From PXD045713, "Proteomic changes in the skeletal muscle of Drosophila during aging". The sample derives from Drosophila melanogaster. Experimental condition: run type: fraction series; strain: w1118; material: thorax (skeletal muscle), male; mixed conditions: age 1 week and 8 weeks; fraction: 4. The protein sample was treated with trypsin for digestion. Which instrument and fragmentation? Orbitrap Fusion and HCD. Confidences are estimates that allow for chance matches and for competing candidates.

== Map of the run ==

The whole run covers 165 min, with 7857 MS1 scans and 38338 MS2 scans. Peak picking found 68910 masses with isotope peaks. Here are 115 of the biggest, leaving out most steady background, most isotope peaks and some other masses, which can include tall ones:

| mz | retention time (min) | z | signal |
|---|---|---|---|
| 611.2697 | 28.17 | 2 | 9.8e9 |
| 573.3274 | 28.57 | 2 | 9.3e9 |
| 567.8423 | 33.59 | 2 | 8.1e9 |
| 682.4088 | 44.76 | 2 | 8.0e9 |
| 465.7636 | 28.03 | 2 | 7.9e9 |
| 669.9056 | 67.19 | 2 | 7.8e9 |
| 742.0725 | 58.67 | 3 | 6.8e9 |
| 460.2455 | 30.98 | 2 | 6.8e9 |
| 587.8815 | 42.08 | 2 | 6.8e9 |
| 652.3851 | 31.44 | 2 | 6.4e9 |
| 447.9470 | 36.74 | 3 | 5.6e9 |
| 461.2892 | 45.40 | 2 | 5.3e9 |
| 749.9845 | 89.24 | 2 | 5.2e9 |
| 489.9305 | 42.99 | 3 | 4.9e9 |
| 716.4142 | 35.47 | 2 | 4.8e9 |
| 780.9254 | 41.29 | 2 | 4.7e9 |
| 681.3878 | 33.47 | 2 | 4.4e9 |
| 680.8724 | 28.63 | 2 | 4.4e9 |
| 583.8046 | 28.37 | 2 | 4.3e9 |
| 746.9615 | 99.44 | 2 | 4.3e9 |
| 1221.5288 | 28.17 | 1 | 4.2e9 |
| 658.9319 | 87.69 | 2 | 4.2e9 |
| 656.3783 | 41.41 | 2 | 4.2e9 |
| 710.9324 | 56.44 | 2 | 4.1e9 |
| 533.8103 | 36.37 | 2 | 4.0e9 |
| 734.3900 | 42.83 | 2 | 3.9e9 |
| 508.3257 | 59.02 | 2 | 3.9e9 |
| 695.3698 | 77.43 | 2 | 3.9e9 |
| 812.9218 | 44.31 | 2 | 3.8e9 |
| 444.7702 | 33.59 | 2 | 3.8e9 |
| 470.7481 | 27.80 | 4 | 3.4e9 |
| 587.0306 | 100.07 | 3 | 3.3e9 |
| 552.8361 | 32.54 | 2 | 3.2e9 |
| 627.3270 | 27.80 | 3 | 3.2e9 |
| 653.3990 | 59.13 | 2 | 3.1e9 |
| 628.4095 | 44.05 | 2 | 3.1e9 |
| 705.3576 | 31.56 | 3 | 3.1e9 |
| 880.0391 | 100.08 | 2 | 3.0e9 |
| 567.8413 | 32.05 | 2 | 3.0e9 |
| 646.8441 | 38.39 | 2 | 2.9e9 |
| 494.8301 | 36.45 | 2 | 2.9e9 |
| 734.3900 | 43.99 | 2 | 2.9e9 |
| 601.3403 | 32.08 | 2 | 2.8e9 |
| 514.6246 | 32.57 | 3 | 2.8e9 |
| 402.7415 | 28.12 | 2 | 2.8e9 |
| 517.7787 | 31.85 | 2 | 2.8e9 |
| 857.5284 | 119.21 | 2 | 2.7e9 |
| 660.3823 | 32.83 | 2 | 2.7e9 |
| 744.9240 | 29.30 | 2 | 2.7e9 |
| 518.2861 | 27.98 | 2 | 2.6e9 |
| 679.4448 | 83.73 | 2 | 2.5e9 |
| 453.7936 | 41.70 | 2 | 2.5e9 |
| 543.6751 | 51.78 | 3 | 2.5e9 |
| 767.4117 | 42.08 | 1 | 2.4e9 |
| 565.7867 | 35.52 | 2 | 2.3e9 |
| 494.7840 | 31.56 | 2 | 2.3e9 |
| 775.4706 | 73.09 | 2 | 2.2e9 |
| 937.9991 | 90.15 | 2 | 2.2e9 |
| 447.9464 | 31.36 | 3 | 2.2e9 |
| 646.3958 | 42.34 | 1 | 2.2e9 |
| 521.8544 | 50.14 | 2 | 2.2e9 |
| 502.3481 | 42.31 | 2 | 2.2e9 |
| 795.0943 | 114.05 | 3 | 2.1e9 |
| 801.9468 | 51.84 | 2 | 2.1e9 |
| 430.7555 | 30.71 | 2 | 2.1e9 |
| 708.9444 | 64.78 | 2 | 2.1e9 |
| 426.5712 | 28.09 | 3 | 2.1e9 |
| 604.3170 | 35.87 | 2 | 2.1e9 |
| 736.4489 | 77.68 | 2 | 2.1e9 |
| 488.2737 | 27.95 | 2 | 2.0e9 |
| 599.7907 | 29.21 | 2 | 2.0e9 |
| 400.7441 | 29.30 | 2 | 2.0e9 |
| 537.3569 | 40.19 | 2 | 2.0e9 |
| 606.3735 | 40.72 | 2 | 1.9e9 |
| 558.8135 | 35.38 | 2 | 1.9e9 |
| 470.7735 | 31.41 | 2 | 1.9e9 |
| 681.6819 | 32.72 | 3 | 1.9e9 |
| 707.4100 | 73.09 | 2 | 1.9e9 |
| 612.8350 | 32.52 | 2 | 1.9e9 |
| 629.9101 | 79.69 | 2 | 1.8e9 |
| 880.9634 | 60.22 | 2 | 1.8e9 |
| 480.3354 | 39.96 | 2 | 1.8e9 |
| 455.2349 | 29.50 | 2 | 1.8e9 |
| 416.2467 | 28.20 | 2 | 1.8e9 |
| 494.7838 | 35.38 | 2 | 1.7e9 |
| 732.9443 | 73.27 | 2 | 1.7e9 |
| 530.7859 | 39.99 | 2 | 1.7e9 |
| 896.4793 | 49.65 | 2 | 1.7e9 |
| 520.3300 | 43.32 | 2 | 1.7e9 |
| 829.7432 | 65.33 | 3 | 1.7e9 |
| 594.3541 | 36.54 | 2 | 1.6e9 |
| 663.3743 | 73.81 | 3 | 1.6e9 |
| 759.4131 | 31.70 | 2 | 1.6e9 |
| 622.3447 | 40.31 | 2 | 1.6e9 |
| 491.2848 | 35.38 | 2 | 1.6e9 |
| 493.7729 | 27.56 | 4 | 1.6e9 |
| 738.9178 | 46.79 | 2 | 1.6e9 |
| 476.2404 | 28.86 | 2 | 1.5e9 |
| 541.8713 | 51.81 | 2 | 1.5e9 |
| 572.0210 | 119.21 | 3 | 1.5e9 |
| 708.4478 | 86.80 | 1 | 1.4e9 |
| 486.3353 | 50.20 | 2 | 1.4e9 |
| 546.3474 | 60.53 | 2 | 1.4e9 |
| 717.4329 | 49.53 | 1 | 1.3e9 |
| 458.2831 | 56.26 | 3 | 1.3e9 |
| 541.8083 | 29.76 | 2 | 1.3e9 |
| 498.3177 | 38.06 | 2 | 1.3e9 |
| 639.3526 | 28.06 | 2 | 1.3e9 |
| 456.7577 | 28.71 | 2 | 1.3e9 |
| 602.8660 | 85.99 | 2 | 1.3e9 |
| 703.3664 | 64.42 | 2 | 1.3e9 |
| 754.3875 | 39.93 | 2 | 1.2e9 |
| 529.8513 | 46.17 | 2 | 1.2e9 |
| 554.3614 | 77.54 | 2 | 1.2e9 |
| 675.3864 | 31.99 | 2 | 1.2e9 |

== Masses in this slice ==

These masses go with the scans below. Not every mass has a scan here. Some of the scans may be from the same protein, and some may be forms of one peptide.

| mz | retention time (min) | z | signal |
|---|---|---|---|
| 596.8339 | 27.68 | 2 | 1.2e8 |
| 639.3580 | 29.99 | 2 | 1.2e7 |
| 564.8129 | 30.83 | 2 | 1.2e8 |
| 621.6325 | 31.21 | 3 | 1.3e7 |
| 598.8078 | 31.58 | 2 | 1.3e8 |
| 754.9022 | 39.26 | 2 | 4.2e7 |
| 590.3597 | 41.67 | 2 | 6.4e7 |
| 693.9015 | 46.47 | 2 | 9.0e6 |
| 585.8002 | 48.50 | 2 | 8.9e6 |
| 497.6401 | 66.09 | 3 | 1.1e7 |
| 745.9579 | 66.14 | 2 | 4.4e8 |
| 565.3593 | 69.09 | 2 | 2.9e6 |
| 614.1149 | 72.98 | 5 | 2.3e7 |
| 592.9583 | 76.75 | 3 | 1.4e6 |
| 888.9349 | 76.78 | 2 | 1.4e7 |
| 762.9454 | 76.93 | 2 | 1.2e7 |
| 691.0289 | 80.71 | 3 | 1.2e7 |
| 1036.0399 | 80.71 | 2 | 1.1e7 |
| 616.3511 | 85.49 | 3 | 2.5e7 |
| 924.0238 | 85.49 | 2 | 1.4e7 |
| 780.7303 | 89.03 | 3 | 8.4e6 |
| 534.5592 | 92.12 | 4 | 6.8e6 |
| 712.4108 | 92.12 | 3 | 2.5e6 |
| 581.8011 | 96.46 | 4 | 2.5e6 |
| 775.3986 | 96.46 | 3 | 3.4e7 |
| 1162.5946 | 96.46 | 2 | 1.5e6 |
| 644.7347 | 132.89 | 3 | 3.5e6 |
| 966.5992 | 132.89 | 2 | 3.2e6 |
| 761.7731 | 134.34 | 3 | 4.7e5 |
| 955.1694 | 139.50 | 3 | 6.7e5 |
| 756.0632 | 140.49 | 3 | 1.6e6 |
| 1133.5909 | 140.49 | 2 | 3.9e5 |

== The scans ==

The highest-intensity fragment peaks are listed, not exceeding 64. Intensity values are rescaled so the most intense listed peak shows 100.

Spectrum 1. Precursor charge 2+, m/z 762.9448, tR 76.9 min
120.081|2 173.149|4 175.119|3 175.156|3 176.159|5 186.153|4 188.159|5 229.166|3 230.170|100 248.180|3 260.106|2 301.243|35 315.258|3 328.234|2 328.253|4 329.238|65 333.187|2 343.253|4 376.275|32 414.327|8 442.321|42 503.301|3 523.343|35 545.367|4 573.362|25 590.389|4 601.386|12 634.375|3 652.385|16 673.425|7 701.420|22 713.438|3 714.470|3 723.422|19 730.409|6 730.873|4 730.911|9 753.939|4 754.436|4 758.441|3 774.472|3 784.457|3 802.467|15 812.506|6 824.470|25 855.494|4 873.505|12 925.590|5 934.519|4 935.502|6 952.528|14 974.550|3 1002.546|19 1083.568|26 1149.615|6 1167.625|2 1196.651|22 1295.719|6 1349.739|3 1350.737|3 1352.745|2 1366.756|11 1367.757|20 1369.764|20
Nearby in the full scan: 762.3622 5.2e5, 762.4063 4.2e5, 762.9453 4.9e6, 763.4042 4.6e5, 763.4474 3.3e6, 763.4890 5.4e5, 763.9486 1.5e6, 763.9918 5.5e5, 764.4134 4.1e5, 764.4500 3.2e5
Assignment: [TMT6plex]-VIMQTAEFK[TMT6plex]
Match probability: 99%
Fragment matches:
230.170  tag ion
329.238  b1
442.321  b2
523.343  y2
301.243  a1
376.275  y1
1083.568  y7
824.470  y5
573.362  b3
1196.651  y8
701.420  b4
723.422  y4
1002.546  b7
652.385  y3
802.467  b5
952.528  y6
873.505  b6
414.327  a2
673.425  a4
935.502  y6-NH3
1149.615  b8
754.436  precursor-NH3++
545.367  a3
855.494  b6-H2O
753.939  precursor-H2O++
934.519  y6-H2O
974.550  a7
774.472  a5
784.457  b5-H2O
634.375  y3-H2O
120.081  immonium F
260.106  internal MQ

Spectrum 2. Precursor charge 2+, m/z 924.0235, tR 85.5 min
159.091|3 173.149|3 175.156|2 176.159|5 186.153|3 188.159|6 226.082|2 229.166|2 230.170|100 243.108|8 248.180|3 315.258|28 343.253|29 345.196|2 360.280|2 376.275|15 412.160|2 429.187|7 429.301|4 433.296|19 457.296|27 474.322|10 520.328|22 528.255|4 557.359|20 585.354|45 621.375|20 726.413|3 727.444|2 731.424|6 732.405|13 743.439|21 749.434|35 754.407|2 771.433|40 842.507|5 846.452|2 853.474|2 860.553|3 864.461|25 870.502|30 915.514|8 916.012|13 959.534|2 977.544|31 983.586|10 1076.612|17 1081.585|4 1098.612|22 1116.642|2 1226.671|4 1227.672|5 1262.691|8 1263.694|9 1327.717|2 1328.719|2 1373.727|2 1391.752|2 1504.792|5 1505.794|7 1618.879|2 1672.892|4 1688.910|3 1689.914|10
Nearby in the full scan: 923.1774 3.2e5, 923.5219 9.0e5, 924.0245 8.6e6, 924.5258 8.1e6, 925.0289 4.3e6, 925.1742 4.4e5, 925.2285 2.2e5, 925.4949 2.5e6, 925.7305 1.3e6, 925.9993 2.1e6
Assignment: [TMT6plex]-INQWVLDQTSGK[TMT6plex]
Match probability: 99%
Fragment matches:
230.170  tag ion
585.354  b3
771.433  b4
749.434  y5
977.544  y7
870.502  b5
343.253  b1
315.258  a1
457.296  b2
864.461  y6
1098.612  b7
520.328  y3
743.439  a4
621.375  y4
557.359  a3
433.296  y2
1076.612  y8
376.275  y1
732.405  y5-NH3
916.012  precursor-NH3++ iso1
983.586  b6
1263.694  y9 iso1
1262.691  y9
243.108  internal NQ
915.514  precursor-NH3++
1505.794  y11 iso1
429.187  internal NQW
731.424  y5-H2O
1504.792  y11
842.507  a5
1227.672  b8 iso1
1226.671  b8
429.301  a2
1081.585  b7-NH3
528.255  internal NQWV
159.091  immonium W
1328.719  b9 iso1
853.474  b5-NH3
1327.717  b9
846.452  y6-H2O
754.407  b4-NH3
1373.727  y10-NH3
959.534  y7-H2O

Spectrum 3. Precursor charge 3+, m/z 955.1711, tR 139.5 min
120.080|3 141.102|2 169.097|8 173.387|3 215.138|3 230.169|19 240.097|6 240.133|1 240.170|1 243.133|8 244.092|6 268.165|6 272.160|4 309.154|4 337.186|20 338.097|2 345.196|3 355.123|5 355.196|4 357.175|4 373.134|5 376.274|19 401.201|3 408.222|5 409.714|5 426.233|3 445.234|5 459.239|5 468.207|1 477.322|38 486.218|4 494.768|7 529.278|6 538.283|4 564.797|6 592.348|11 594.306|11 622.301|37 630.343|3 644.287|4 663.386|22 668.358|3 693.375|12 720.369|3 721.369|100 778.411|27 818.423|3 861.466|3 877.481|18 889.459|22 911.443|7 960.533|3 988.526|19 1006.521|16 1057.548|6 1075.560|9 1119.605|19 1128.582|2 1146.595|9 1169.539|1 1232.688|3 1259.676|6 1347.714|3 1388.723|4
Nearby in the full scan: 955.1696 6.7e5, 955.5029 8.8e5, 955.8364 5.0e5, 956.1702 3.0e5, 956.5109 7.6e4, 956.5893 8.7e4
Assignment: [TMT6plex]-DNYVPAVSALEQDIIEVDADTK[TMT6plex]
Match probability: 99%
Fragment matches:
721.369  b4
477.322  y2
622.301  b3
778.411  y5
663.386  y4
889.459  b6
988.526  b7
376.274  y1
1119.605  y8
230.169  tag ion
877.481  y6
1006.521  y7
693.375  a4
594.306  a3
592.348  y3
1146.595  b9
1075.560  b8
169.097  internal PA
243.133  internal LE
244.092  internal QD
268.165  internal VPA
1259.676  b10
1057.548  b8-H2O
355.123  internal EQD-H2O
459.239  b2
373.134  internal EQD
486.218  internal LEQD
357.175  internal QDI
1388.723  b11
272.160  internal SAL
355.196  internal PAVS
1232.688  y9
960.533  a7
426.233  internal PAVSA
1347.714  y10
215.138  internal LE-CO
861.466  a6
818.423  b5
345.196  b1
401.201  internal SALE
141.102  internal PA-CO
1128.582  b9-H2O

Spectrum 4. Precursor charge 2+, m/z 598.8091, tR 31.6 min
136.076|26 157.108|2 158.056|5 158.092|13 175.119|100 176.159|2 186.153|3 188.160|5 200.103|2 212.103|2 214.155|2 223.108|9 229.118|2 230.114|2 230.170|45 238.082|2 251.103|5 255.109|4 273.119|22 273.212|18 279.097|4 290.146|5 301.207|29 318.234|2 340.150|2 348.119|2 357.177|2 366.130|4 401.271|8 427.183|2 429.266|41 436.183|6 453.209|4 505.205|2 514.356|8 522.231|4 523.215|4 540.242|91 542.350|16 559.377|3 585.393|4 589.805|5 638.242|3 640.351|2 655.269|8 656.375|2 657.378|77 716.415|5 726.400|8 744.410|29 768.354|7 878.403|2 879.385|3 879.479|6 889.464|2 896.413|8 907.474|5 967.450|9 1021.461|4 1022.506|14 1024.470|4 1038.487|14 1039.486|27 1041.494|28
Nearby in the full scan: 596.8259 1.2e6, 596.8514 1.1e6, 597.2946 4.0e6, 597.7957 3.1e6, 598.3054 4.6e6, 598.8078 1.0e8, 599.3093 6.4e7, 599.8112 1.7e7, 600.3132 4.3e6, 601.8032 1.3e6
Assignment: [TMT6plex]-AQLDSYDR
Match probability: 99%
Fragment matches:
175.119  y1
540.242  y4
657.378  b4
230.170  tag ion
429.266  b2
744.410  b5
301.207  b1
136.076  immonium Y
273.119  y2-NH3
273.212  a1
542.350  b3
1022.506  b7
158.092  y1-NH3
223.108  internal SY-CO
896.413  y7
726.400  b5-H2O
401.271  a2
655.269  y5
514.356  a3
768.354  y6
879.479  a6
436.183  y3-NH3
290.146  y2
907.474  b6
716.415  a5
589.805  precursor-H2O++
251.103  internal SY
279.097  internal YD
522.231  y4-H2O
453.209  y3
523.215  y4-NH3
366.130  internal DSY
638.242  y5-NH3
879.385  y7-NH3
357.177  internal QLD
229.118  internal LD
640.351  b4-NH3
157.108  y1-H2O
889.464  b6-H2O
348.119  internal DSY-H2O
878.403  y7-H2O

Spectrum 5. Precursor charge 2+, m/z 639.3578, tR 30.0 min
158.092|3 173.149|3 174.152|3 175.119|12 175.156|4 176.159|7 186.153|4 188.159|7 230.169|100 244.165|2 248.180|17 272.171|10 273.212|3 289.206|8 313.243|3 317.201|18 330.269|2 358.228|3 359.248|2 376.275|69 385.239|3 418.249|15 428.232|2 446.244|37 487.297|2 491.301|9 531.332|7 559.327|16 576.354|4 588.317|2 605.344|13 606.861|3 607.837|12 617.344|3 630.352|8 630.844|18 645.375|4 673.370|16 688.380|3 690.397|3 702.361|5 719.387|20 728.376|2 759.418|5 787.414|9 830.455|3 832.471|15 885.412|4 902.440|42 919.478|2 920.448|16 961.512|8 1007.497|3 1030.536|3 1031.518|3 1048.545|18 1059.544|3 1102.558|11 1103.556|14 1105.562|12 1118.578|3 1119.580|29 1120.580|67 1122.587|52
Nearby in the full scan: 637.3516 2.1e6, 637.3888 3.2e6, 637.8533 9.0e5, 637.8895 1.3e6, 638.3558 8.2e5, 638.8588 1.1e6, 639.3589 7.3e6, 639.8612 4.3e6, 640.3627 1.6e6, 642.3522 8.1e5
Assignment: [TMT6plex]-SELNNDK[TMT6plex]
Match probability: 99%
Fragment matches:
230.169  tag ion
376.275  y1
902.440  b6
446.244  b2
719.387  y4
317.201  b1
630.844  precursor-NH3++
559.327  b3
673.370  b4
832.471  y5
418.249  a2
605.344  y3
787.414  b5
491.301  y2
289.206  a1
630.352  precursor-H2O++
961.512  y6
531.332  a3
702.361  y4-NH3
759.418  a5
885.412  b6-NH3
645.375  a4
588.317  y3-NH3
359.248  y1-NH3
428.232  b2-H2O

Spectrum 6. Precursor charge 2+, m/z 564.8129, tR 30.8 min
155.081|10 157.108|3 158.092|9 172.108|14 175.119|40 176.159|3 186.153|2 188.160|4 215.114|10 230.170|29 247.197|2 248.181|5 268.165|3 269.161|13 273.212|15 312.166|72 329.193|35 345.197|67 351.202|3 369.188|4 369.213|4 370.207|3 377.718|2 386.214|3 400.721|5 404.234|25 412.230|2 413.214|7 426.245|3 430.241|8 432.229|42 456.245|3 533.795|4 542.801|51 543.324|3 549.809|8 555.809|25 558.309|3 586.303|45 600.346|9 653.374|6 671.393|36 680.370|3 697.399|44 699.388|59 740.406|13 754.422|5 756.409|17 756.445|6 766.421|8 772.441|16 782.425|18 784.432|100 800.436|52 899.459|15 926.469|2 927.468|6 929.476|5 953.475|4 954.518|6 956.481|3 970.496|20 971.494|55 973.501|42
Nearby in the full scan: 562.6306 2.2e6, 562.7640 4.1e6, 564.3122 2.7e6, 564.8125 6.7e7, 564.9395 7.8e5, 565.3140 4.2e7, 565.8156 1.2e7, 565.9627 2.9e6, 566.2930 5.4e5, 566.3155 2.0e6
Assignment: [TMT6plex]-DSPGLTPGR
Match probability: 99%
Fragment matches:
784.432  y8
312.166  y3-NH3
345.197  b1
699.388  b5
800.436  b6
586.303  b4
697.399  y7
432.229  b2
175.119  y1
671.393  a5
329.193  y3
230.170  tag ion
555.809  precursor-H2O++
404.234  a2
782.425  b6-H2O
772.441  a6
155.081  internal PG
215.114  y2-NH3
158.092  y1-NH3
600.346  y6
430.241  y4
766.421  y8-H2O
413.214  y4-NH3
954.518  b8
369.213  internal PGLT
268.165  internal PGL
680.370  y7-NH3
157.108  y1-H2O
558.309  a4
543.324  y5
412.230  y4-H2O

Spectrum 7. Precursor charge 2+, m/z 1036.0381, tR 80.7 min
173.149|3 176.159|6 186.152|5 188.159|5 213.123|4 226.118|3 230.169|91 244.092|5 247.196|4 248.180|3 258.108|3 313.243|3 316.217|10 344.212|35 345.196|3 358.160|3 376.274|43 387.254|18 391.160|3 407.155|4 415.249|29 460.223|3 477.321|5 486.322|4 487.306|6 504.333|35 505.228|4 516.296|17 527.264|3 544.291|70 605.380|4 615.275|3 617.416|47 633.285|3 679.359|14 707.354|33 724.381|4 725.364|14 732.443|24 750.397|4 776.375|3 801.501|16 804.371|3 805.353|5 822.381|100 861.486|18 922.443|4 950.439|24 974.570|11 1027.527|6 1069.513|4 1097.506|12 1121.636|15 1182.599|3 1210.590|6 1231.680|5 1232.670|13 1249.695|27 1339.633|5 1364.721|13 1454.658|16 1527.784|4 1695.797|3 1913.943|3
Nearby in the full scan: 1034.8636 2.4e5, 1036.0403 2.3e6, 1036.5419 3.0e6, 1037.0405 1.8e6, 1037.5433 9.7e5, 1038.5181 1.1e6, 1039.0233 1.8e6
Assignment: [TMT6plex]-NAEYDQFLEDIQK[TMT6plex]
Match probability: 99%
Fragment matches:
822.381  b5
230.169  tag ion
544.291  b3
617.416  y3
376.274  y1
344.212  b1
504.333  y2
707.354  b4
415.249  b2
1249.695  y8
732.443  y4
950.439  b6
387.254  a2
861.486  y5
516.296  a3
1454.658  b10
1121.636  y7
679.359  a4
1232.670  y8-NH3
1364.721  y9
1097.506  b7
974.570  y6
316.217  a1
1027.527  precursor-NH3++
487.306  y2-NH3
1210.590  b8
805.353  b5-NH3
1231.680  y8-H2O
244.092  internal DQ
1339.633  b9
1069.513  a7
1527.784  y10
922.443  a6
505.228  internal FLED
407.155  internal YDQ
486.322  y2-H2O
527.264  b3-NH3
358.160  internal LED
1182.599  a8
804.371  b5-H2O
391.160  internal DQF
1695.797  b12

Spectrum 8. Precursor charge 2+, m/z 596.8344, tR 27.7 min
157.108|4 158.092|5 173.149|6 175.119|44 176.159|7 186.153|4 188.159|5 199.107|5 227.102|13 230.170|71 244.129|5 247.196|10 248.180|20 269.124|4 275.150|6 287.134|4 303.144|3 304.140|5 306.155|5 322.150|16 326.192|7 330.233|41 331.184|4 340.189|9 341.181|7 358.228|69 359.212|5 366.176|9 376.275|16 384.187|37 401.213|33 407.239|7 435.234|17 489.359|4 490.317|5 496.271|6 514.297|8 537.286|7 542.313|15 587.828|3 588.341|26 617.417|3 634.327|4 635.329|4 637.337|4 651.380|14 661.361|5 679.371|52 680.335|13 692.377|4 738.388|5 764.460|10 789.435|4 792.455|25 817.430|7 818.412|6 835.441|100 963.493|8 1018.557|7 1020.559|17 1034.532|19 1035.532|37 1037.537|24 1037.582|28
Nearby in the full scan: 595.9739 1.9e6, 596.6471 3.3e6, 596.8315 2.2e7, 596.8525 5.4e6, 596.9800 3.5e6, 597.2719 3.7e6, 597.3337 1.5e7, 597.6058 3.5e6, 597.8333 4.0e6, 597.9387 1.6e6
Assignment: [TMT6plex]-QPSHIPER
Match probability: 99%
Fragment matches:
835.441  y7
230.170  tag ion
358.228  b1
679.371  b4
175.119  y1
330.233  a1
384.187  y3-NH3
401.213  y3
792.455  b5
435.234  internal PSHI
322.150  internal PSH
542.313  b3
651.380  a4
227.102  internal PE
764.460  a5
340.189  b4++
514.297  y4
1018.557  b7
817.430  y7-H2O
818.412  y7-NH3
199.107  internal PE-CO
738.388  y6
304.140  internal PSH-H2O
158.092  y1-NH3
661.361  b4-H2O
287.134  y2-NH3
157.108  y1-H2O
634.327  y5-NH3
331.184  b4-H2O++
587.828  precursor-H2O++

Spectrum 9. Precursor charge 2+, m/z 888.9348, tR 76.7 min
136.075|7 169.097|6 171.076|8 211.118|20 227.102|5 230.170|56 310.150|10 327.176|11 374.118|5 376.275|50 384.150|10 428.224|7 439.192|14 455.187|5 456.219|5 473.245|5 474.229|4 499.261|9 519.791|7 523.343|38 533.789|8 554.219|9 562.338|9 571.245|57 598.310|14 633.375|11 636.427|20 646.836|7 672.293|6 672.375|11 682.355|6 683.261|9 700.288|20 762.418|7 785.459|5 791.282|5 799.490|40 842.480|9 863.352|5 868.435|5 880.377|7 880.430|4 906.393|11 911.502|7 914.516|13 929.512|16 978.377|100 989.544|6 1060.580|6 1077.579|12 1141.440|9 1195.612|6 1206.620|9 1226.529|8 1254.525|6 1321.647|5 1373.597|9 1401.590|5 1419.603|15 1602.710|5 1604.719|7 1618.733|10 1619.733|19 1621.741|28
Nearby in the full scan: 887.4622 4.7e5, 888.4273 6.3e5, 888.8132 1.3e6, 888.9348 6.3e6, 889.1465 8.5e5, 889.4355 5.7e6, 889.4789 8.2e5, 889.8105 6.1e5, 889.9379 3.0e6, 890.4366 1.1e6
Assignment: [Acetyl]-GAREDEYDYLFK[TMT6plex]
Match probability: 99%
Fragment matches:
978.377  b8
571.245  b5
230.170  tag ion
376.275  y1
799.490  y4
523.343  y2
700.288  b6
636.427  y3
439.192  b4-NH3
914.516  y5
1077.579  y6
327.176  b3
310.150  b3-NH3
683.261  b6-NH3
1206.620  y7
1373.597  a11
1141.440  b9
554.219  b5-NH3
171.076  b2
1226.529  a10
136.075  immonium Y
428.224  a4
672.293  a6
1254.525  b10
1321.647  y8
1401.590  b11
456.219  b4
374.118  internal EDE
863.352  b7
Probable co-eluting peptide: [TMT6plex]-LEAELGSHEPAIQAVQEAGEK[TMT6plex] (3+, m/z 888.81): y3 562.338, y4 633.375, b4 672.375, y5 762.418, b5 785.459, b6 842.480, b7 929.512, y7 989.544, y8 1060.580, b9 1195.612

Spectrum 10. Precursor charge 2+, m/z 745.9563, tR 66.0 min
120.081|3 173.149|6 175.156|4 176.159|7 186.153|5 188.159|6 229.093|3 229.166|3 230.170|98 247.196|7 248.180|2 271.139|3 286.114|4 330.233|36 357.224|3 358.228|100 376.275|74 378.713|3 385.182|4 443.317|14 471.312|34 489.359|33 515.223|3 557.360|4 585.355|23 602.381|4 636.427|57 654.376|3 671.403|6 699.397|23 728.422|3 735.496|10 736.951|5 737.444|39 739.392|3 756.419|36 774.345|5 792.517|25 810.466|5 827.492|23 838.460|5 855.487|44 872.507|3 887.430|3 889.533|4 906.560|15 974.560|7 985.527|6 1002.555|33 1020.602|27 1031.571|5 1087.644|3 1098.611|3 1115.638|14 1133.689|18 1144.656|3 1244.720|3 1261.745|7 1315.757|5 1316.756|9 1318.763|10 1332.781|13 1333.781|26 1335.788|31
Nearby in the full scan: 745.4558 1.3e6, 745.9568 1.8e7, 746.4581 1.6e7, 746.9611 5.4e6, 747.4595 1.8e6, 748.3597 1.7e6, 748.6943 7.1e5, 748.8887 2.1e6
Assignment: [TMT6plex]-QINNGVFIK[TMT6plex]
Match probability: 99%
Fragment matches:
358.228  b1
230.170  tag ion
376.275  y1
636.427  y3
855.487  b6
737.444  precursor-NH3++
330.233  a1
756.419  b5
471.312  b2
1002.555  b7
489.359  y2
1020.602  y7
792.517  y5
585.355  b3
699.397  b4
827.492  a6
1133.689  y8
906.560  y6
443.317  a2
1115.638  b8
735.496  y4
974.560  a7
671.403  a4
985.527  b7-NH3
838.460  b6-NH3
736.951  precursor-H2O++
385.182  internal NNGV
557.360  a3
286.114  internal NNG
889.533  y6-NH3
120.081  immonium F
728.422  a5
1087.644  a8
1098.611  b8-NH3
271.139  internal NGV
739.392  b5-NH3
229.093  internal NN

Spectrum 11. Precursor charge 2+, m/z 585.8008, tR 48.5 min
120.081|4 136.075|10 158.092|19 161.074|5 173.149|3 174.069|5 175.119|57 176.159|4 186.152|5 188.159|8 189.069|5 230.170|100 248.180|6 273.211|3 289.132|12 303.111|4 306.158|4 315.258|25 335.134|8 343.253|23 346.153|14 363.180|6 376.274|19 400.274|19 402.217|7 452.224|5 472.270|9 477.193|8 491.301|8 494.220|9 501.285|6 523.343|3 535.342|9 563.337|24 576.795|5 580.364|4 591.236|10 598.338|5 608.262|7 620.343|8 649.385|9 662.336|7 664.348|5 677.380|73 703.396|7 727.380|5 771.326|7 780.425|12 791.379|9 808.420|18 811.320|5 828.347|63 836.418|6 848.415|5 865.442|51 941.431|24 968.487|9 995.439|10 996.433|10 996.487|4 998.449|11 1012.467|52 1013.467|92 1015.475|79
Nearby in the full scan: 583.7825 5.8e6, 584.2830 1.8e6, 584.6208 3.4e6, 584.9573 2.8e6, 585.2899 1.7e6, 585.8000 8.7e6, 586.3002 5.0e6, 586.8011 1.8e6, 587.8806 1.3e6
Assignment: [TMT6plex]-IGYNMGMR
Match probability: 99%
Fragment matches:
230.170  tag ion
677.380  b4
828.347  y7
175.119  y1
865.442  b6
315.258  a1
563.337  b3
343.253  b1
400.274  b2
158.092  y1-NH3
808.420  b5
346.153  y3-NH3
780.425  a5
289.132  y2-NH3
591.236  y5-NH3
136.075  immonium Y
494.220  y4
535.342  a3
968.487  a7
649.385  a4
477.193  y4-NH3
335.134  internal GYN
608.262  y5
771.326  y6
363.180  y3
848.415  b6-NH3
189.069  internal MG
576.795  precursor-H2O++
811.320  y7-NH3
161.074  internal MG-CO
996.487  b7
303.111  internal NMG
306.158  y2

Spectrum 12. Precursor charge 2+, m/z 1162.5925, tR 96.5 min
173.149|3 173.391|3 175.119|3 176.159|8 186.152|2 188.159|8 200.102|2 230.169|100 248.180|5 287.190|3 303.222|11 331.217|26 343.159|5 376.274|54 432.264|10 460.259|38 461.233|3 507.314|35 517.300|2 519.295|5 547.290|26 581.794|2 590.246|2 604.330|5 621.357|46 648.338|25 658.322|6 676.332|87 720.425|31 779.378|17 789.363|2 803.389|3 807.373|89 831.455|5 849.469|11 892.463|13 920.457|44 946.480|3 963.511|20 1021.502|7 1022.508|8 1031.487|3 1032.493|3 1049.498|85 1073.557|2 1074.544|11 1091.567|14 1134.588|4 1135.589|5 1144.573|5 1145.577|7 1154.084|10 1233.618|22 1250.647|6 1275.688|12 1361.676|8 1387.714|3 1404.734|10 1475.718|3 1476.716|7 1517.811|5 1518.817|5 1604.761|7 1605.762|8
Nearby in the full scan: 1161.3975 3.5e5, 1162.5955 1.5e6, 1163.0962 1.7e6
Assignment: [TMT6plex]-TESEMIELAQNEVNMK[TMT6plex]
Match probability: 99%
Fragment matches:
230.169  tag ion
807.373  b5
676.332  b4
1049.498  b7
376.274  y1
621.357  y3
920.457  b6
460.259  b2
507.314  y2
720.425  y4
547.290  b3
331.217  b1
648.338  a4
1233.618  b9
963.511  y6
779.378  a5
1091.567  y7
892.463  a6
1275.688  y9
1074.544  y7-NH3
303.222  a1
849.469  y5
432.264  a2
1154.084  precursor-NH3++
1404.734  y10
1605.762  b12 iso1
1022.508  a7 iso1
1361.676  b10
1021.502  a7
1604.761  b12
1145.577  y8-NH3
658.322  b4-H2O
1518.817  y11 iso1
1144.573  b8-H2O
831.455  y5-H2O
343.159  internal NEV
519.295  a3
604.330  y3-NH3
1517.811  y11
1387.714  y10-NH3
1032.493  b7-H2O iso1
1031.487  b7-H2O
1475.718  b11
946.480  y6-NH3
200.102  internal AQ
1073.557  y7-H2O
789.363  b5-H2O

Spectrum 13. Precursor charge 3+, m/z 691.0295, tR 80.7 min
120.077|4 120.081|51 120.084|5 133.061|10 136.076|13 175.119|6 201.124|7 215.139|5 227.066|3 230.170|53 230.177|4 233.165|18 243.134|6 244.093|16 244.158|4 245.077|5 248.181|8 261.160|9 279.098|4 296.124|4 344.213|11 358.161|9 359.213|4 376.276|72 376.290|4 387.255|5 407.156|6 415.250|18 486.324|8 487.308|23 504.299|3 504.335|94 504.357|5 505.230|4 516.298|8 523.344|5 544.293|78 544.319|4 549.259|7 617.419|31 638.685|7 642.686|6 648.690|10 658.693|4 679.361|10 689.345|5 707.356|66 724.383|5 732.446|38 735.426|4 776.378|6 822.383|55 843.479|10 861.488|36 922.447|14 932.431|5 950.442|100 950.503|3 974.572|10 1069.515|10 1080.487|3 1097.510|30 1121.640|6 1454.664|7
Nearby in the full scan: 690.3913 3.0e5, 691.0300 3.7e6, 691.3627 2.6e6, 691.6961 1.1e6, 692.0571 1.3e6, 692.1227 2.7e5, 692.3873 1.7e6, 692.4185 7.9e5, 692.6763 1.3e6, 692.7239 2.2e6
The same neutral mass as scan 7, at another charge and at about the same time. Recurring here: scan 7's b10, y1, y2, y3, y4, y5, y6 and y7.
Assignment: [TMT6plex]-NAEYDQFLEDIQK[TMT6plex]
Match probability: 99%
Fragment matches:
950.442  b6
504.335  y2
544.293  b3
376.276  y1
707.356  b4
822.383  b5
230.170  tag ion
120.081  immonium F
732.446  y4
861.488  y5
617.419  y3
1097.510  b7
487.308  y2-NH3
233.165  internal FL-CO
415.250  b2
244.093  internal DQ
922.447  a6
136.076  immonium Y
344.213  b1
843.479  y5-H2O
974.572  y6
679.361  a4
1069.515  a7
358.161  internal LED
261.160  internal FL
486.324  y2-H2O
516.298  a3
1454.664  b10
1121.640  y7
407.156  internal YDQ
243.134  internal LE
245.077  internal ED
689.345  b4-H2O
387.255  a2
932.431  b6-H2O
215.139  internal LE-CO
244.158  y2-NH3++
279.098  internal YD
505.230  internal FLED
227.066  internal ED-H2O
1080.487  b7-NH3

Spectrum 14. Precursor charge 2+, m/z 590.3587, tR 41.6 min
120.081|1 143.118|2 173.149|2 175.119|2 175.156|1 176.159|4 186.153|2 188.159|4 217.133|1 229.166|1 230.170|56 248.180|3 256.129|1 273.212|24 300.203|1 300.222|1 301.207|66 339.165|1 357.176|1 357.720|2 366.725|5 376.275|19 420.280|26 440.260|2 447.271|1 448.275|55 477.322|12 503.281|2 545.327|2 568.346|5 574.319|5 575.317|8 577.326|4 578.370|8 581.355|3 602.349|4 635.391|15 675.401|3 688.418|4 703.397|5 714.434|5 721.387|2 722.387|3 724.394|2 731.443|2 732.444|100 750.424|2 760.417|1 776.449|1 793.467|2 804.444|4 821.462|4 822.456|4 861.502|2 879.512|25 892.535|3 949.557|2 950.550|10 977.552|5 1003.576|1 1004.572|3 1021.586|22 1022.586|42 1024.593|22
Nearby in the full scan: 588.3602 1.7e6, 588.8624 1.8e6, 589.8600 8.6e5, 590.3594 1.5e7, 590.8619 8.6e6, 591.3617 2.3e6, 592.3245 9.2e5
Assignment: [TMT6plex]-AFPGTTK[TMT6plex]
Match probability: 99%
Fragment matches:
732.444  y5
301.207  b1
230.170  tag ion
448.275  b2
420.280  a2
879.512  y6
273.212  a1
376.275  y1
635.391  y4
477.322  y2
578.370  y3
714.434  y5-H2O
366.725  y5++
703.397  b5
804.444  b6
602.349  b4
675.401  a5
581.355  precursor-H2O++
357.720  y5-H2O++
861.502  y6-H2O
440.260  y6++
545.327  b3
120.081  immonium F
256.129  internal PGT
357.176  internal PGTT
776.449  a6

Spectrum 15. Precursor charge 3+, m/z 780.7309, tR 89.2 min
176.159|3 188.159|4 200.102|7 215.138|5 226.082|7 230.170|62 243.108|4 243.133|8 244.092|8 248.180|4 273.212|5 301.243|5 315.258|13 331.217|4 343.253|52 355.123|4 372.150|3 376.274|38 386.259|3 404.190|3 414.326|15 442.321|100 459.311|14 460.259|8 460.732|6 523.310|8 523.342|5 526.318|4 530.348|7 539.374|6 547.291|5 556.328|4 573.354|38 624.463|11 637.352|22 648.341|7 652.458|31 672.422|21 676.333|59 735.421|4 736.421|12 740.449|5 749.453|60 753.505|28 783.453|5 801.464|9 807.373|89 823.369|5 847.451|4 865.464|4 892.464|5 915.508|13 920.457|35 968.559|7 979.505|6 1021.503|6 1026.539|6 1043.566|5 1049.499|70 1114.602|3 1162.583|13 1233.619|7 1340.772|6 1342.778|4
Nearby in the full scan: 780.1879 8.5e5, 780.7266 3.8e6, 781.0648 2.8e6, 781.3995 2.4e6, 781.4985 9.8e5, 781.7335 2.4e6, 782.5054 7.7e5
Compared with scan 12, this peptide measures about 16.00 Da heavier. Recurring here: that scan's b2, b3, b4, b5, b6, b7, b9 and y1. Moved by the same mass: scan 12's y2 to 523.310, y3 to 637.352, y4 to 736.421, y5 to 865.464, y6 to 979.505.
Assignment: [TMT6plex]-TESEMIELAQNEVNM[Oxidation]K[TMT6plex]
Match probability: 99%
Fragment matches:
807.373  b5
1049.499  b7
230.170  tag ion
676.333  b4
376.274  y1
573.354  y3-CH4SO
920.457  b6
637.352  y3
672.422  y4-CH4SO
459.311  y2-CH4SO
1162.583  b8
915.508  y6-CH4SO
736.421  y4
801.464  y5-CH4SO
523.310  y2
460.259  b2
648.341  a4
1233.619  b9
1021.503  a7
979.505  y6
547.291  b3
892.464  a6
1043.566  y7-CH4SO
847.451  y5-H2O
331.217  b1
865.464  y5
1114.602  y8-CH4SO
372.150  internal QNE

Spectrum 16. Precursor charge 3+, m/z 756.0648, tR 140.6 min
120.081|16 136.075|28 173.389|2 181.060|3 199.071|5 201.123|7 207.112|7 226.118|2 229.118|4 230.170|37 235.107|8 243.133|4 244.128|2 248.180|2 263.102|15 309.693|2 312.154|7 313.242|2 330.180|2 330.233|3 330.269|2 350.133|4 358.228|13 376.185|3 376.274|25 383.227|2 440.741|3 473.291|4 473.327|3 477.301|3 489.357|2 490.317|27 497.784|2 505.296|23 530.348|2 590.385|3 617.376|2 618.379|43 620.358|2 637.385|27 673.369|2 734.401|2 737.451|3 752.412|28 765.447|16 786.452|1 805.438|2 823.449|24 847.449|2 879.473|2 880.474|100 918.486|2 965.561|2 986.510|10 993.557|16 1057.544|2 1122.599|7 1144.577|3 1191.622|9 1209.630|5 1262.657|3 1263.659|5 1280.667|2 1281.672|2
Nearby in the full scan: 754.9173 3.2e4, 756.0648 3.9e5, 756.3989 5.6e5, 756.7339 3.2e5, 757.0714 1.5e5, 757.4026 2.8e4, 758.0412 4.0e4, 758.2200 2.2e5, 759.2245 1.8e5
Assignment: [TMT6plex]-QFLFDLESAYADFNK[TMT6plex]
Match probability: 99%
Fragment matches:
880.474  b5
618.379  b3
230.170  tag ion
136.075  immonium Y
752.412  y4
490.317  y2
637.385  y3
376.274  y1
823.449  y5
505.296  b2
120.081  immonium F
993.557  b6
765.447  b4
263.102  internal FD
358.228  b1
986.510  y6
1191.622  b8-H2O
235.107  internal AY
207.112  internal AY-CO
201.123  internal DL-CO
1122.599  b7
1209.630  b8
243.133  internal LE
473.291  y2-NH3
350.133  internal YAD
229.118  internal DL
590.385  a3
477.301  a2
737.451  a4
1262.657  b9-H2O
1144.577  y8
330.233  a1
376.185  internal LFD
965.561  a6
1281.672  b9 iso1
1280.667  b9
1057.544  y7
620.358  y3-NH3
805.438  y5-H2O
734.401  y4-H2O

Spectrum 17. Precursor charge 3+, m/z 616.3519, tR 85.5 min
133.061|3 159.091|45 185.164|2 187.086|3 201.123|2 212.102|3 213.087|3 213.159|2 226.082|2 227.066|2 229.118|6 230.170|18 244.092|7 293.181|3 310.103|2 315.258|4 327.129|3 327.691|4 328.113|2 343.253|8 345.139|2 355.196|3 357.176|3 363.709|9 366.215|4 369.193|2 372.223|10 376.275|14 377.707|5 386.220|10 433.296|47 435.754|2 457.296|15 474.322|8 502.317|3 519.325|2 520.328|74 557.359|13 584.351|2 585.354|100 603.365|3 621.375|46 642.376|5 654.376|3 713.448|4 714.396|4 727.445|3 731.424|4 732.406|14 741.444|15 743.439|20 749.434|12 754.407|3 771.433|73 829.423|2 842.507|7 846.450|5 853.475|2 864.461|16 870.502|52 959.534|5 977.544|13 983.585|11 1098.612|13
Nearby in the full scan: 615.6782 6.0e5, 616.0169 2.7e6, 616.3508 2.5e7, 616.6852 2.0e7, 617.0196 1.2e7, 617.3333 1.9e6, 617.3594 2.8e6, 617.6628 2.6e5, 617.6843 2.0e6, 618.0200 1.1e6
The same neutral mass as scan 2, in a different charge state and at about the same time. Recurring here: that scan's b7, y1, y2, y3, y4, y5, y6 and y7.
Assignment: [TMT6plex]-INQWVLDQTSGK[TMT6plex]
Match probability: 99%
Fragment matches:
585.354  b3
520.328  y3
771.433  b4
870.502  b5
433.296  y2
621.375  y4
159.091  immonium W
743.439  a4
230.170  tag ion
864.461  y6
457.296  b2
732.406  y5-NH3
376.275  y1
977.544  y7
1098.612  b7
557.359  a3
749.434  y5
983.585  b6
343.253  b1
842.507  a5
244.092  internal DQ
229.118  internal LD
846.450  y6-H2O
959.534  y7-H2O
731.424  y5-H2O
315.258  a1
366.215  y5-H2O++
603.365  y4-H2O
357.176  internal LDQ
502.317  y3-H2O
754.407  b4-NH3
327.129  internal DQT-H2O
201.123  internal LD-CO
345.139  internal DQT
853.475  b5-NH3
185.164  internal VL-CO
213.159  internal VL

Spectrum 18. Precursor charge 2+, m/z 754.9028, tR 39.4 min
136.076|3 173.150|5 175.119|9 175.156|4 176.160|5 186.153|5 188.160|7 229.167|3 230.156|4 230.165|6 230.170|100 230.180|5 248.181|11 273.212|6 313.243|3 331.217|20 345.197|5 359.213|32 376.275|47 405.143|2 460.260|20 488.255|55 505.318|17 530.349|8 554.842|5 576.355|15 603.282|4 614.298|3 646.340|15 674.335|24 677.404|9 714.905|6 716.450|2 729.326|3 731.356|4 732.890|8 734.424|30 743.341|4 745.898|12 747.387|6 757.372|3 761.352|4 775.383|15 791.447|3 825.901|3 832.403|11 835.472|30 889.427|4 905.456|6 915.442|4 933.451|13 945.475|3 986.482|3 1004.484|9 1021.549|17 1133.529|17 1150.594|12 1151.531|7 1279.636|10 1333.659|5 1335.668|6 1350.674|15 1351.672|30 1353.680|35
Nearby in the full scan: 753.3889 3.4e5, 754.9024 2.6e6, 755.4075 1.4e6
Assignment: [TMT6plex]-EEWTGTAEK[TMT6plex]
Match probability: 99%
Fragment matches:
230.170  tag ion
488.255  b2
376.275  y1
359.213  b1
734.424  y5
835.472  y6
674.335  b3
460.260  a2
331.217  a1
1133.529  b8
505.318  y2
1021.549  y7
576.355  y3
775.383  b4
646.340  a3
933.451  b6
1150.594  y8
745.898  precursor-H2O++
832.403  b5
677.404  y4
1004.484  b7
747.387  a4
905.456  a6
915.442  b6-H2O
986.482  b7-H2O
757.372  b4-H2O

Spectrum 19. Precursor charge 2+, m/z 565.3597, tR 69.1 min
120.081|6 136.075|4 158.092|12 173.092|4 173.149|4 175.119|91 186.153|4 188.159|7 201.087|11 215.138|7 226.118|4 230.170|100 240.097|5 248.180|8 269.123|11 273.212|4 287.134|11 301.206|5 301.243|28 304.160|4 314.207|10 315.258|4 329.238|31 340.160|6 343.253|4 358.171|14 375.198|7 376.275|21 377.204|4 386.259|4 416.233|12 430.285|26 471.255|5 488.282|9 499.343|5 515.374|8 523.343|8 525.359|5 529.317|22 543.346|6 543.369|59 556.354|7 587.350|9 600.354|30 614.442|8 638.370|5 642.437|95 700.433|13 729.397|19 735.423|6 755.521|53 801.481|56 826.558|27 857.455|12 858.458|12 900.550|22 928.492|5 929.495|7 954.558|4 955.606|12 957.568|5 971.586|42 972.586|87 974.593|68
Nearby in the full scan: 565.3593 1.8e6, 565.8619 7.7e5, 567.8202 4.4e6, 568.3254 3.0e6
Assignment: [TMT6plex]-VTLVLAER
Match probability: 99%
Fragment matches:
230.170  tag ion
642.437  b4
175.119  y1
543.369  b3
801.481  y7
755.521  b5
329.238  b1
301.243  a1
826.558  b6
430.285  b2
358.171  y3-NH3
700.433  y6
158.092  y1-NH3
955.606  b7
287.134  y2-NH3
201.087  internal AE
314.207  internal TLV
488.282  y4
587.350  y5
515.374  a3
614.442  a4
215.138  internal TL
375.198  y3
556.354  precursor-H2O++
471.255  y4-NH3
525.359  b3-H2O
304.160  y2
173.092  internal AE-CO

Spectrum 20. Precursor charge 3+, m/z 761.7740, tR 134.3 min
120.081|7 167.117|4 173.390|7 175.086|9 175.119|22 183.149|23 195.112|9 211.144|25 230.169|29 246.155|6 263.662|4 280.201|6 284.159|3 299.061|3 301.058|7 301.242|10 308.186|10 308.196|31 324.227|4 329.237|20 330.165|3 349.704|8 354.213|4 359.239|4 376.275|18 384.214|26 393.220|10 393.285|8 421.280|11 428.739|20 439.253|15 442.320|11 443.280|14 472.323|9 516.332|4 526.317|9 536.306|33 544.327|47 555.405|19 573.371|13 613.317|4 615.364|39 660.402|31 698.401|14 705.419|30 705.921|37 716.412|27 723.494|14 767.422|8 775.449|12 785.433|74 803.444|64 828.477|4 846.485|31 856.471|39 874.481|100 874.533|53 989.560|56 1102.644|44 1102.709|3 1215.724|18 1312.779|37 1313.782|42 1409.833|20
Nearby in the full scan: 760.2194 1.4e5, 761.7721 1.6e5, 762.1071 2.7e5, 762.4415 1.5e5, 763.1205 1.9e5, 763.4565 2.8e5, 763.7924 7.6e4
Assignment: [TMT6plex]-VNTATSAPPLIDLTSTIIAR
Match probability: 99%
Fragment matches:
874.481  b7
785.433  b6-H2O
803.444  b6
989.560  y9
874.533  y8
544.327  b3
1102.644  y10
1313.782  y12 iso1
856.471  b7-H2O
615.364  b4
705.921  y13++ iso1
1312.779  y12
536.306  internal PPLID
660.402  y6
308.196  internal PPL
846.485  a7
705.419  y13++
230.169  tag ion
716.412  b5
211.144  internal PL
183.149  internal PL-CO
175.119  y1
1409.833  y13
329.237  b1
1215.724  y11
439.253  internal PLID
443.280  b2
698.401  b5-H2O
573.371  y5
775.449  y15-H2O++
421.280  internal PPLI
301.242  a1
526.317  b3-H2O
472.323  y4
195.112  internal PP
246.155  y2
324.227  internal PLI
516.332  a3
359.239  y3
167.117  internal PP-CO
330.165  internal DLT

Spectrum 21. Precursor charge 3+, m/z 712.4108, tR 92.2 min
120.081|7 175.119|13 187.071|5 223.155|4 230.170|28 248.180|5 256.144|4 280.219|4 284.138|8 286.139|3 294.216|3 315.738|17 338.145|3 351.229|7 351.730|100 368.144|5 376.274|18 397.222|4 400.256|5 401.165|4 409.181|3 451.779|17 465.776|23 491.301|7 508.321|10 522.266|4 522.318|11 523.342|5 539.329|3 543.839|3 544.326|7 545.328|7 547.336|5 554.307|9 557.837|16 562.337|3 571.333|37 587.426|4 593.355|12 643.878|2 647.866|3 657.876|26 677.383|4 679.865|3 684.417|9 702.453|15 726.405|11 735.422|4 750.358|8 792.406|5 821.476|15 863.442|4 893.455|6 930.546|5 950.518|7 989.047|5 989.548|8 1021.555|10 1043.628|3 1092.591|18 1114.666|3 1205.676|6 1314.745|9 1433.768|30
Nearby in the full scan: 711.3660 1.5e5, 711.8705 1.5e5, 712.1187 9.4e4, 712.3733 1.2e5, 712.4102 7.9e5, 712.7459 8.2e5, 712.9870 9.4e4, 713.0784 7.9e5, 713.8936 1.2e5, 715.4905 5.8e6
Assignment: [TMT6plex]-K[TMT6plex]DPMIAAEHIPWLR
Match probability: 99%
Fragment matches:
351.730  b2++
571.333  y4
1433.768  y12
230.170  tag ion
657.876  b8++
465.776  b4++
1092.591  y9
557.837  b6++
821.476  y6
702.453  b2
175.119  y1
593.355  b7++
522.318  b5++
726.405  b9++
1021.555  y8
684.417  y5
554.307  y4-NH3
1314.745  b8
284.138  internal PW
950.518  y7
1205.676  y10
400.256  b3++
930.546  b4
256.144  internal PW-CO
587.426  b1
397.222  internal IPW
338.145  internal AEH
1114.666  b6
1043.628  b5
294.216  b1++
409.181  internal AAEH

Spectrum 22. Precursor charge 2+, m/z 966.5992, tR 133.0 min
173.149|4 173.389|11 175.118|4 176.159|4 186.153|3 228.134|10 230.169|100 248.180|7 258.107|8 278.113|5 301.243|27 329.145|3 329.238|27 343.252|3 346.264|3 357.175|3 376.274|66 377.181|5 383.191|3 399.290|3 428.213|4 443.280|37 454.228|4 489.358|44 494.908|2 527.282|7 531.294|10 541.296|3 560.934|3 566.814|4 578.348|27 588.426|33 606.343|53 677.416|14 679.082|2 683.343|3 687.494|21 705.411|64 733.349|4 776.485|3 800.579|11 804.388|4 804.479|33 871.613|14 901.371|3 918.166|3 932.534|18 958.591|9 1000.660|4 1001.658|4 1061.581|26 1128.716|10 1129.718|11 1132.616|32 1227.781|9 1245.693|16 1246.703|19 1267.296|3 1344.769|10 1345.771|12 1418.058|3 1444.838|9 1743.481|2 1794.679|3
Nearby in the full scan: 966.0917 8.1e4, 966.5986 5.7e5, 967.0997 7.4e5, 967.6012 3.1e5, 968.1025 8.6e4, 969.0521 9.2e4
Assignment: [TMT6plex]-VNYVVQEAIVVIK[TMT6plex]
Match probability: 99%
Fragment matches:
230.169  tag ion
376.274  y1
705.411  b4
606.343  b3
489.358  y2
443.280  b2
588.426  y3
804.479  b5
1132.616  b8
329.238  b1
301.243  a1
578.348  a3
1061.581  b7
687.494  y4
1246.703  b9 iso1
932.534  b6
1245.693  b9
677.416  a4
871.613  y6
1345.771  b10 iso1
1129.718  y8 iso1
800.579  y5
1344.769  b10
228.134  internal VQ
1128.716  y8
1227.781  y9
258.107  internal QE
377.181  internal NYV
278.113  internal NY
428.213  internal VQEA
1001.658  y7 iso1
1000.660  y7
776.485  a5
357.175  internal VQE
329.145  internal QEA

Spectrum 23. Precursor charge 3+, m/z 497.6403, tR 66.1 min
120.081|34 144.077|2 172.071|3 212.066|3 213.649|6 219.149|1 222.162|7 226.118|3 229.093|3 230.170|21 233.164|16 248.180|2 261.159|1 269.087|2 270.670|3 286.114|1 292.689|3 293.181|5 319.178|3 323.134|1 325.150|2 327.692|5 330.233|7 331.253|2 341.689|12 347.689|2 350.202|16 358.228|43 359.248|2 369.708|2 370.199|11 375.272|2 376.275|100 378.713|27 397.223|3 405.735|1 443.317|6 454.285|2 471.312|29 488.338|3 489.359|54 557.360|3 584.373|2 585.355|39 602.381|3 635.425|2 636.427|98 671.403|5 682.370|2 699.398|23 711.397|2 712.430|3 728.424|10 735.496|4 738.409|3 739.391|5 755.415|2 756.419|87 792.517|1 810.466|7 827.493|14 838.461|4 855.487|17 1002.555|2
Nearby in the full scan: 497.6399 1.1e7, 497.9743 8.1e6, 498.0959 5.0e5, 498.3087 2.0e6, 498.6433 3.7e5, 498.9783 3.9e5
Same neutral mass as scan 10, at another charge and at about the same time. Shared peaks include scan 10's b5, b6, b7, y1, y2, y3, y4 and y5.
Assignment: [TMT6plex]-QINNGVFIK[TMT6plex]
Match probability: 99%
Fragment matches:
376.275  y1
636.427  y3
756.419  b5
489.359  y2
358.228  b1
585.355  b3
120.081  immonium F
471.312  b2
699.398  b4
230.170  tag ion
855.487  b6
233.164  internal FI-CO
827.493  a6
728.424  a5
330.233  a1
443.317  a2
739.391  b5-NH3
671.403  a4
838.461  b6-NH3
735.496  y4
738.409  b5-H2O
229.093  internal NN
172.071  internal NG
557.360  a3
1002.555  b7
454.285  b2-NH3
359.248  y1-NH3
144.077  internal NG-CO
682.370  b4-NH3
261.159  internal FI
792.517  y5
286.114  internal NNG

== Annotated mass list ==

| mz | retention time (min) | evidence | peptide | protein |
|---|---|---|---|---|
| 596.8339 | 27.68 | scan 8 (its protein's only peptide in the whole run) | [TMT6plex]-QPSHIPER | GH17623p (Q7K332) (rests on one peptide) |
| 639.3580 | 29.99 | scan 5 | [TMT6plex]-SELNNDK[TMT6plex] | AP-1-2beta |
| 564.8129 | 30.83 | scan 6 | [TMT6plex]-DSPGLTPGR | Mcad |
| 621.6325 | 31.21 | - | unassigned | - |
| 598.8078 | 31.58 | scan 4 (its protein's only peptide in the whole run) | [TMT6plex]-AQLDSYDR | GH02222p (Q8MSK6) (rests on one peptide) |
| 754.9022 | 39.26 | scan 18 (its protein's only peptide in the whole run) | [TMT6plex]-EEWTGTAEK[TMT6plex] | CG5721 (rests on one peptide) |
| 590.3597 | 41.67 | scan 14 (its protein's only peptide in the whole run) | [TMT6plex]-AFPGTTK[TMT6plex] | Uncharacterized protein, isoform B (A8JNT1) (rests on one peptide) |
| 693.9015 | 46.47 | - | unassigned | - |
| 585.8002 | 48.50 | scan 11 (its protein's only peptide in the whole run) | [TMT6plex]-IGYNMGMR | Bet3 (rests on one peptide) |
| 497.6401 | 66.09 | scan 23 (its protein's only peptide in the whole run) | [TMT6plex]-QINNGVFIK[TMT6plex] | RpL7 (rests on one peptide) |
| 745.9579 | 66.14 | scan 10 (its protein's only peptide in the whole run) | [TMT6plex]-QINNGVFIK[TMT6plex] | RpL7 (rests on one peptide) |
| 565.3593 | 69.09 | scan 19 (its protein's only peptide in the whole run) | [TMT6plex]-VTLVLAER | MESR3 (rests on one peptide) |
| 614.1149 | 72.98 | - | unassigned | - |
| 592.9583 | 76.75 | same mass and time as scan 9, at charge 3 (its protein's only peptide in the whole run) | [Acetyl]-GAREDEYDYLFK[TMT6plex] | Rab11 (rests on one peptide) |
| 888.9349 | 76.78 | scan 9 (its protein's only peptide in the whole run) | [Acetyl]-GAREDEYDYLFK[TMT6plex] | Rab11 (rests on one peptide) |
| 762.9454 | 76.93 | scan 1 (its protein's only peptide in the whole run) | [TMT6plex]-VIMQTAEFK[TMT6plex] | Kap-alpha1 (rests on one peptide) |
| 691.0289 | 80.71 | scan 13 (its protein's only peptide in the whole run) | [TMT6plex]-NAEYDQFLEDIQK[TMT6plex] | tsr (rests on one peptide) |
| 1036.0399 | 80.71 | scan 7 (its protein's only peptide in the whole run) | [TMT6plex]-NAEYDQFLEDIQK[TMT6plex] | tsr (rests on one peptide) |
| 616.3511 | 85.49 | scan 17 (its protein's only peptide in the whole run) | [TMT6plex]-INQWVLDQTSGK[TMT6plex] | Spn42Dd (rests on one peptide) |
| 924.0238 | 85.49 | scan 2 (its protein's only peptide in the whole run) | [TMT6plex]-INQWVLDQTSGK[TMT6plex] | Spn42Dd (rests on one peptide) |
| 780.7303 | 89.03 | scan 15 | [TMT6plex]-TESEMIELAQNEVNM[Oxidation]K[TMT6plex] | Vha100-2 |
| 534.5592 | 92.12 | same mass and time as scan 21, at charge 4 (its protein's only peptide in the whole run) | [TMT6plex]-K[TMT6plex]DPMIAAEHIPWLR | SD22712p (Q8MRU8) (rests on one peptide) |
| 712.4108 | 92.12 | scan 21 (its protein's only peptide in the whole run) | [TMT6plex]-K[TMT6plex]DPMIAAEHIPWLR | SD22712p (Q8MRU8) (rests on one peptide) |
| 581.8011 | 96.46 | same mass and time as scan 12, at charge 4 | [TMT6plex]-TESEMIELAQNEVNMK[TMT6plex] | Vha100-2 |
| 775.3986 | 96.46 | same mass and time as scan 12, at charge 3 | [TMT6plex]-TESEMIELAQNEVNMK[TMT6plex] | Vha100-2 |
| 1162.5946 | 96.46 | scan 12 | [TMT6plex]-TESEMIELAQNEVNMK[TMT6plex] | Vha100-2 |
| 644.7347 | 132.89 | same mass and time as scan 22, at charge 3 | [TMT6plex]-VNYVVQEAIVVIK[TMT6plex] | AP-1-2beta |
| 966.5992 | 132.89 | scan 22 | [TMT6plex]-VNYVVQEAIVVIK[TMT6plex] | AP-1-2beta |
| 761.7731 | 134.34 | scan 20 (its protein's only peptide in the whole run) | [TMT6plex]-VNTATSAPPLIDLTSTIIAR | IP09748p (Q4QQ63) (rests on one peptide) |
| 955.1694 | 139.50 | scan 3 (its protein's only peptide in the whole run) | [TMT6plex]-DNYVPAVSALEQDIIEVDADTK[TMT6plex] | RpS17 (rests on one peptide) |
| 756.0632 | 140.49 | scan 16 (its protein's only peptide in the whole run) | [TMT6plex]-QFLFDLESAYADFNK[TMT6plex] | Vps28 (rests on one peptide) |
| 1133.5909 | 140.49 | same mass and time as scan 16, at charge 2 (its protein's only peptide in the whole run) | [TMT6plex]-QFLFDLESAYADFNK[TMT6plex] | Vps28 (rests on one peptide) |

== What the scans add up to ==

- Scans 5 and 22: 2 peptides of AP complex subunit beta (AP-1-2beta, Q24253). These scans cover residues 20-26 and 404-416 of its 921 residues.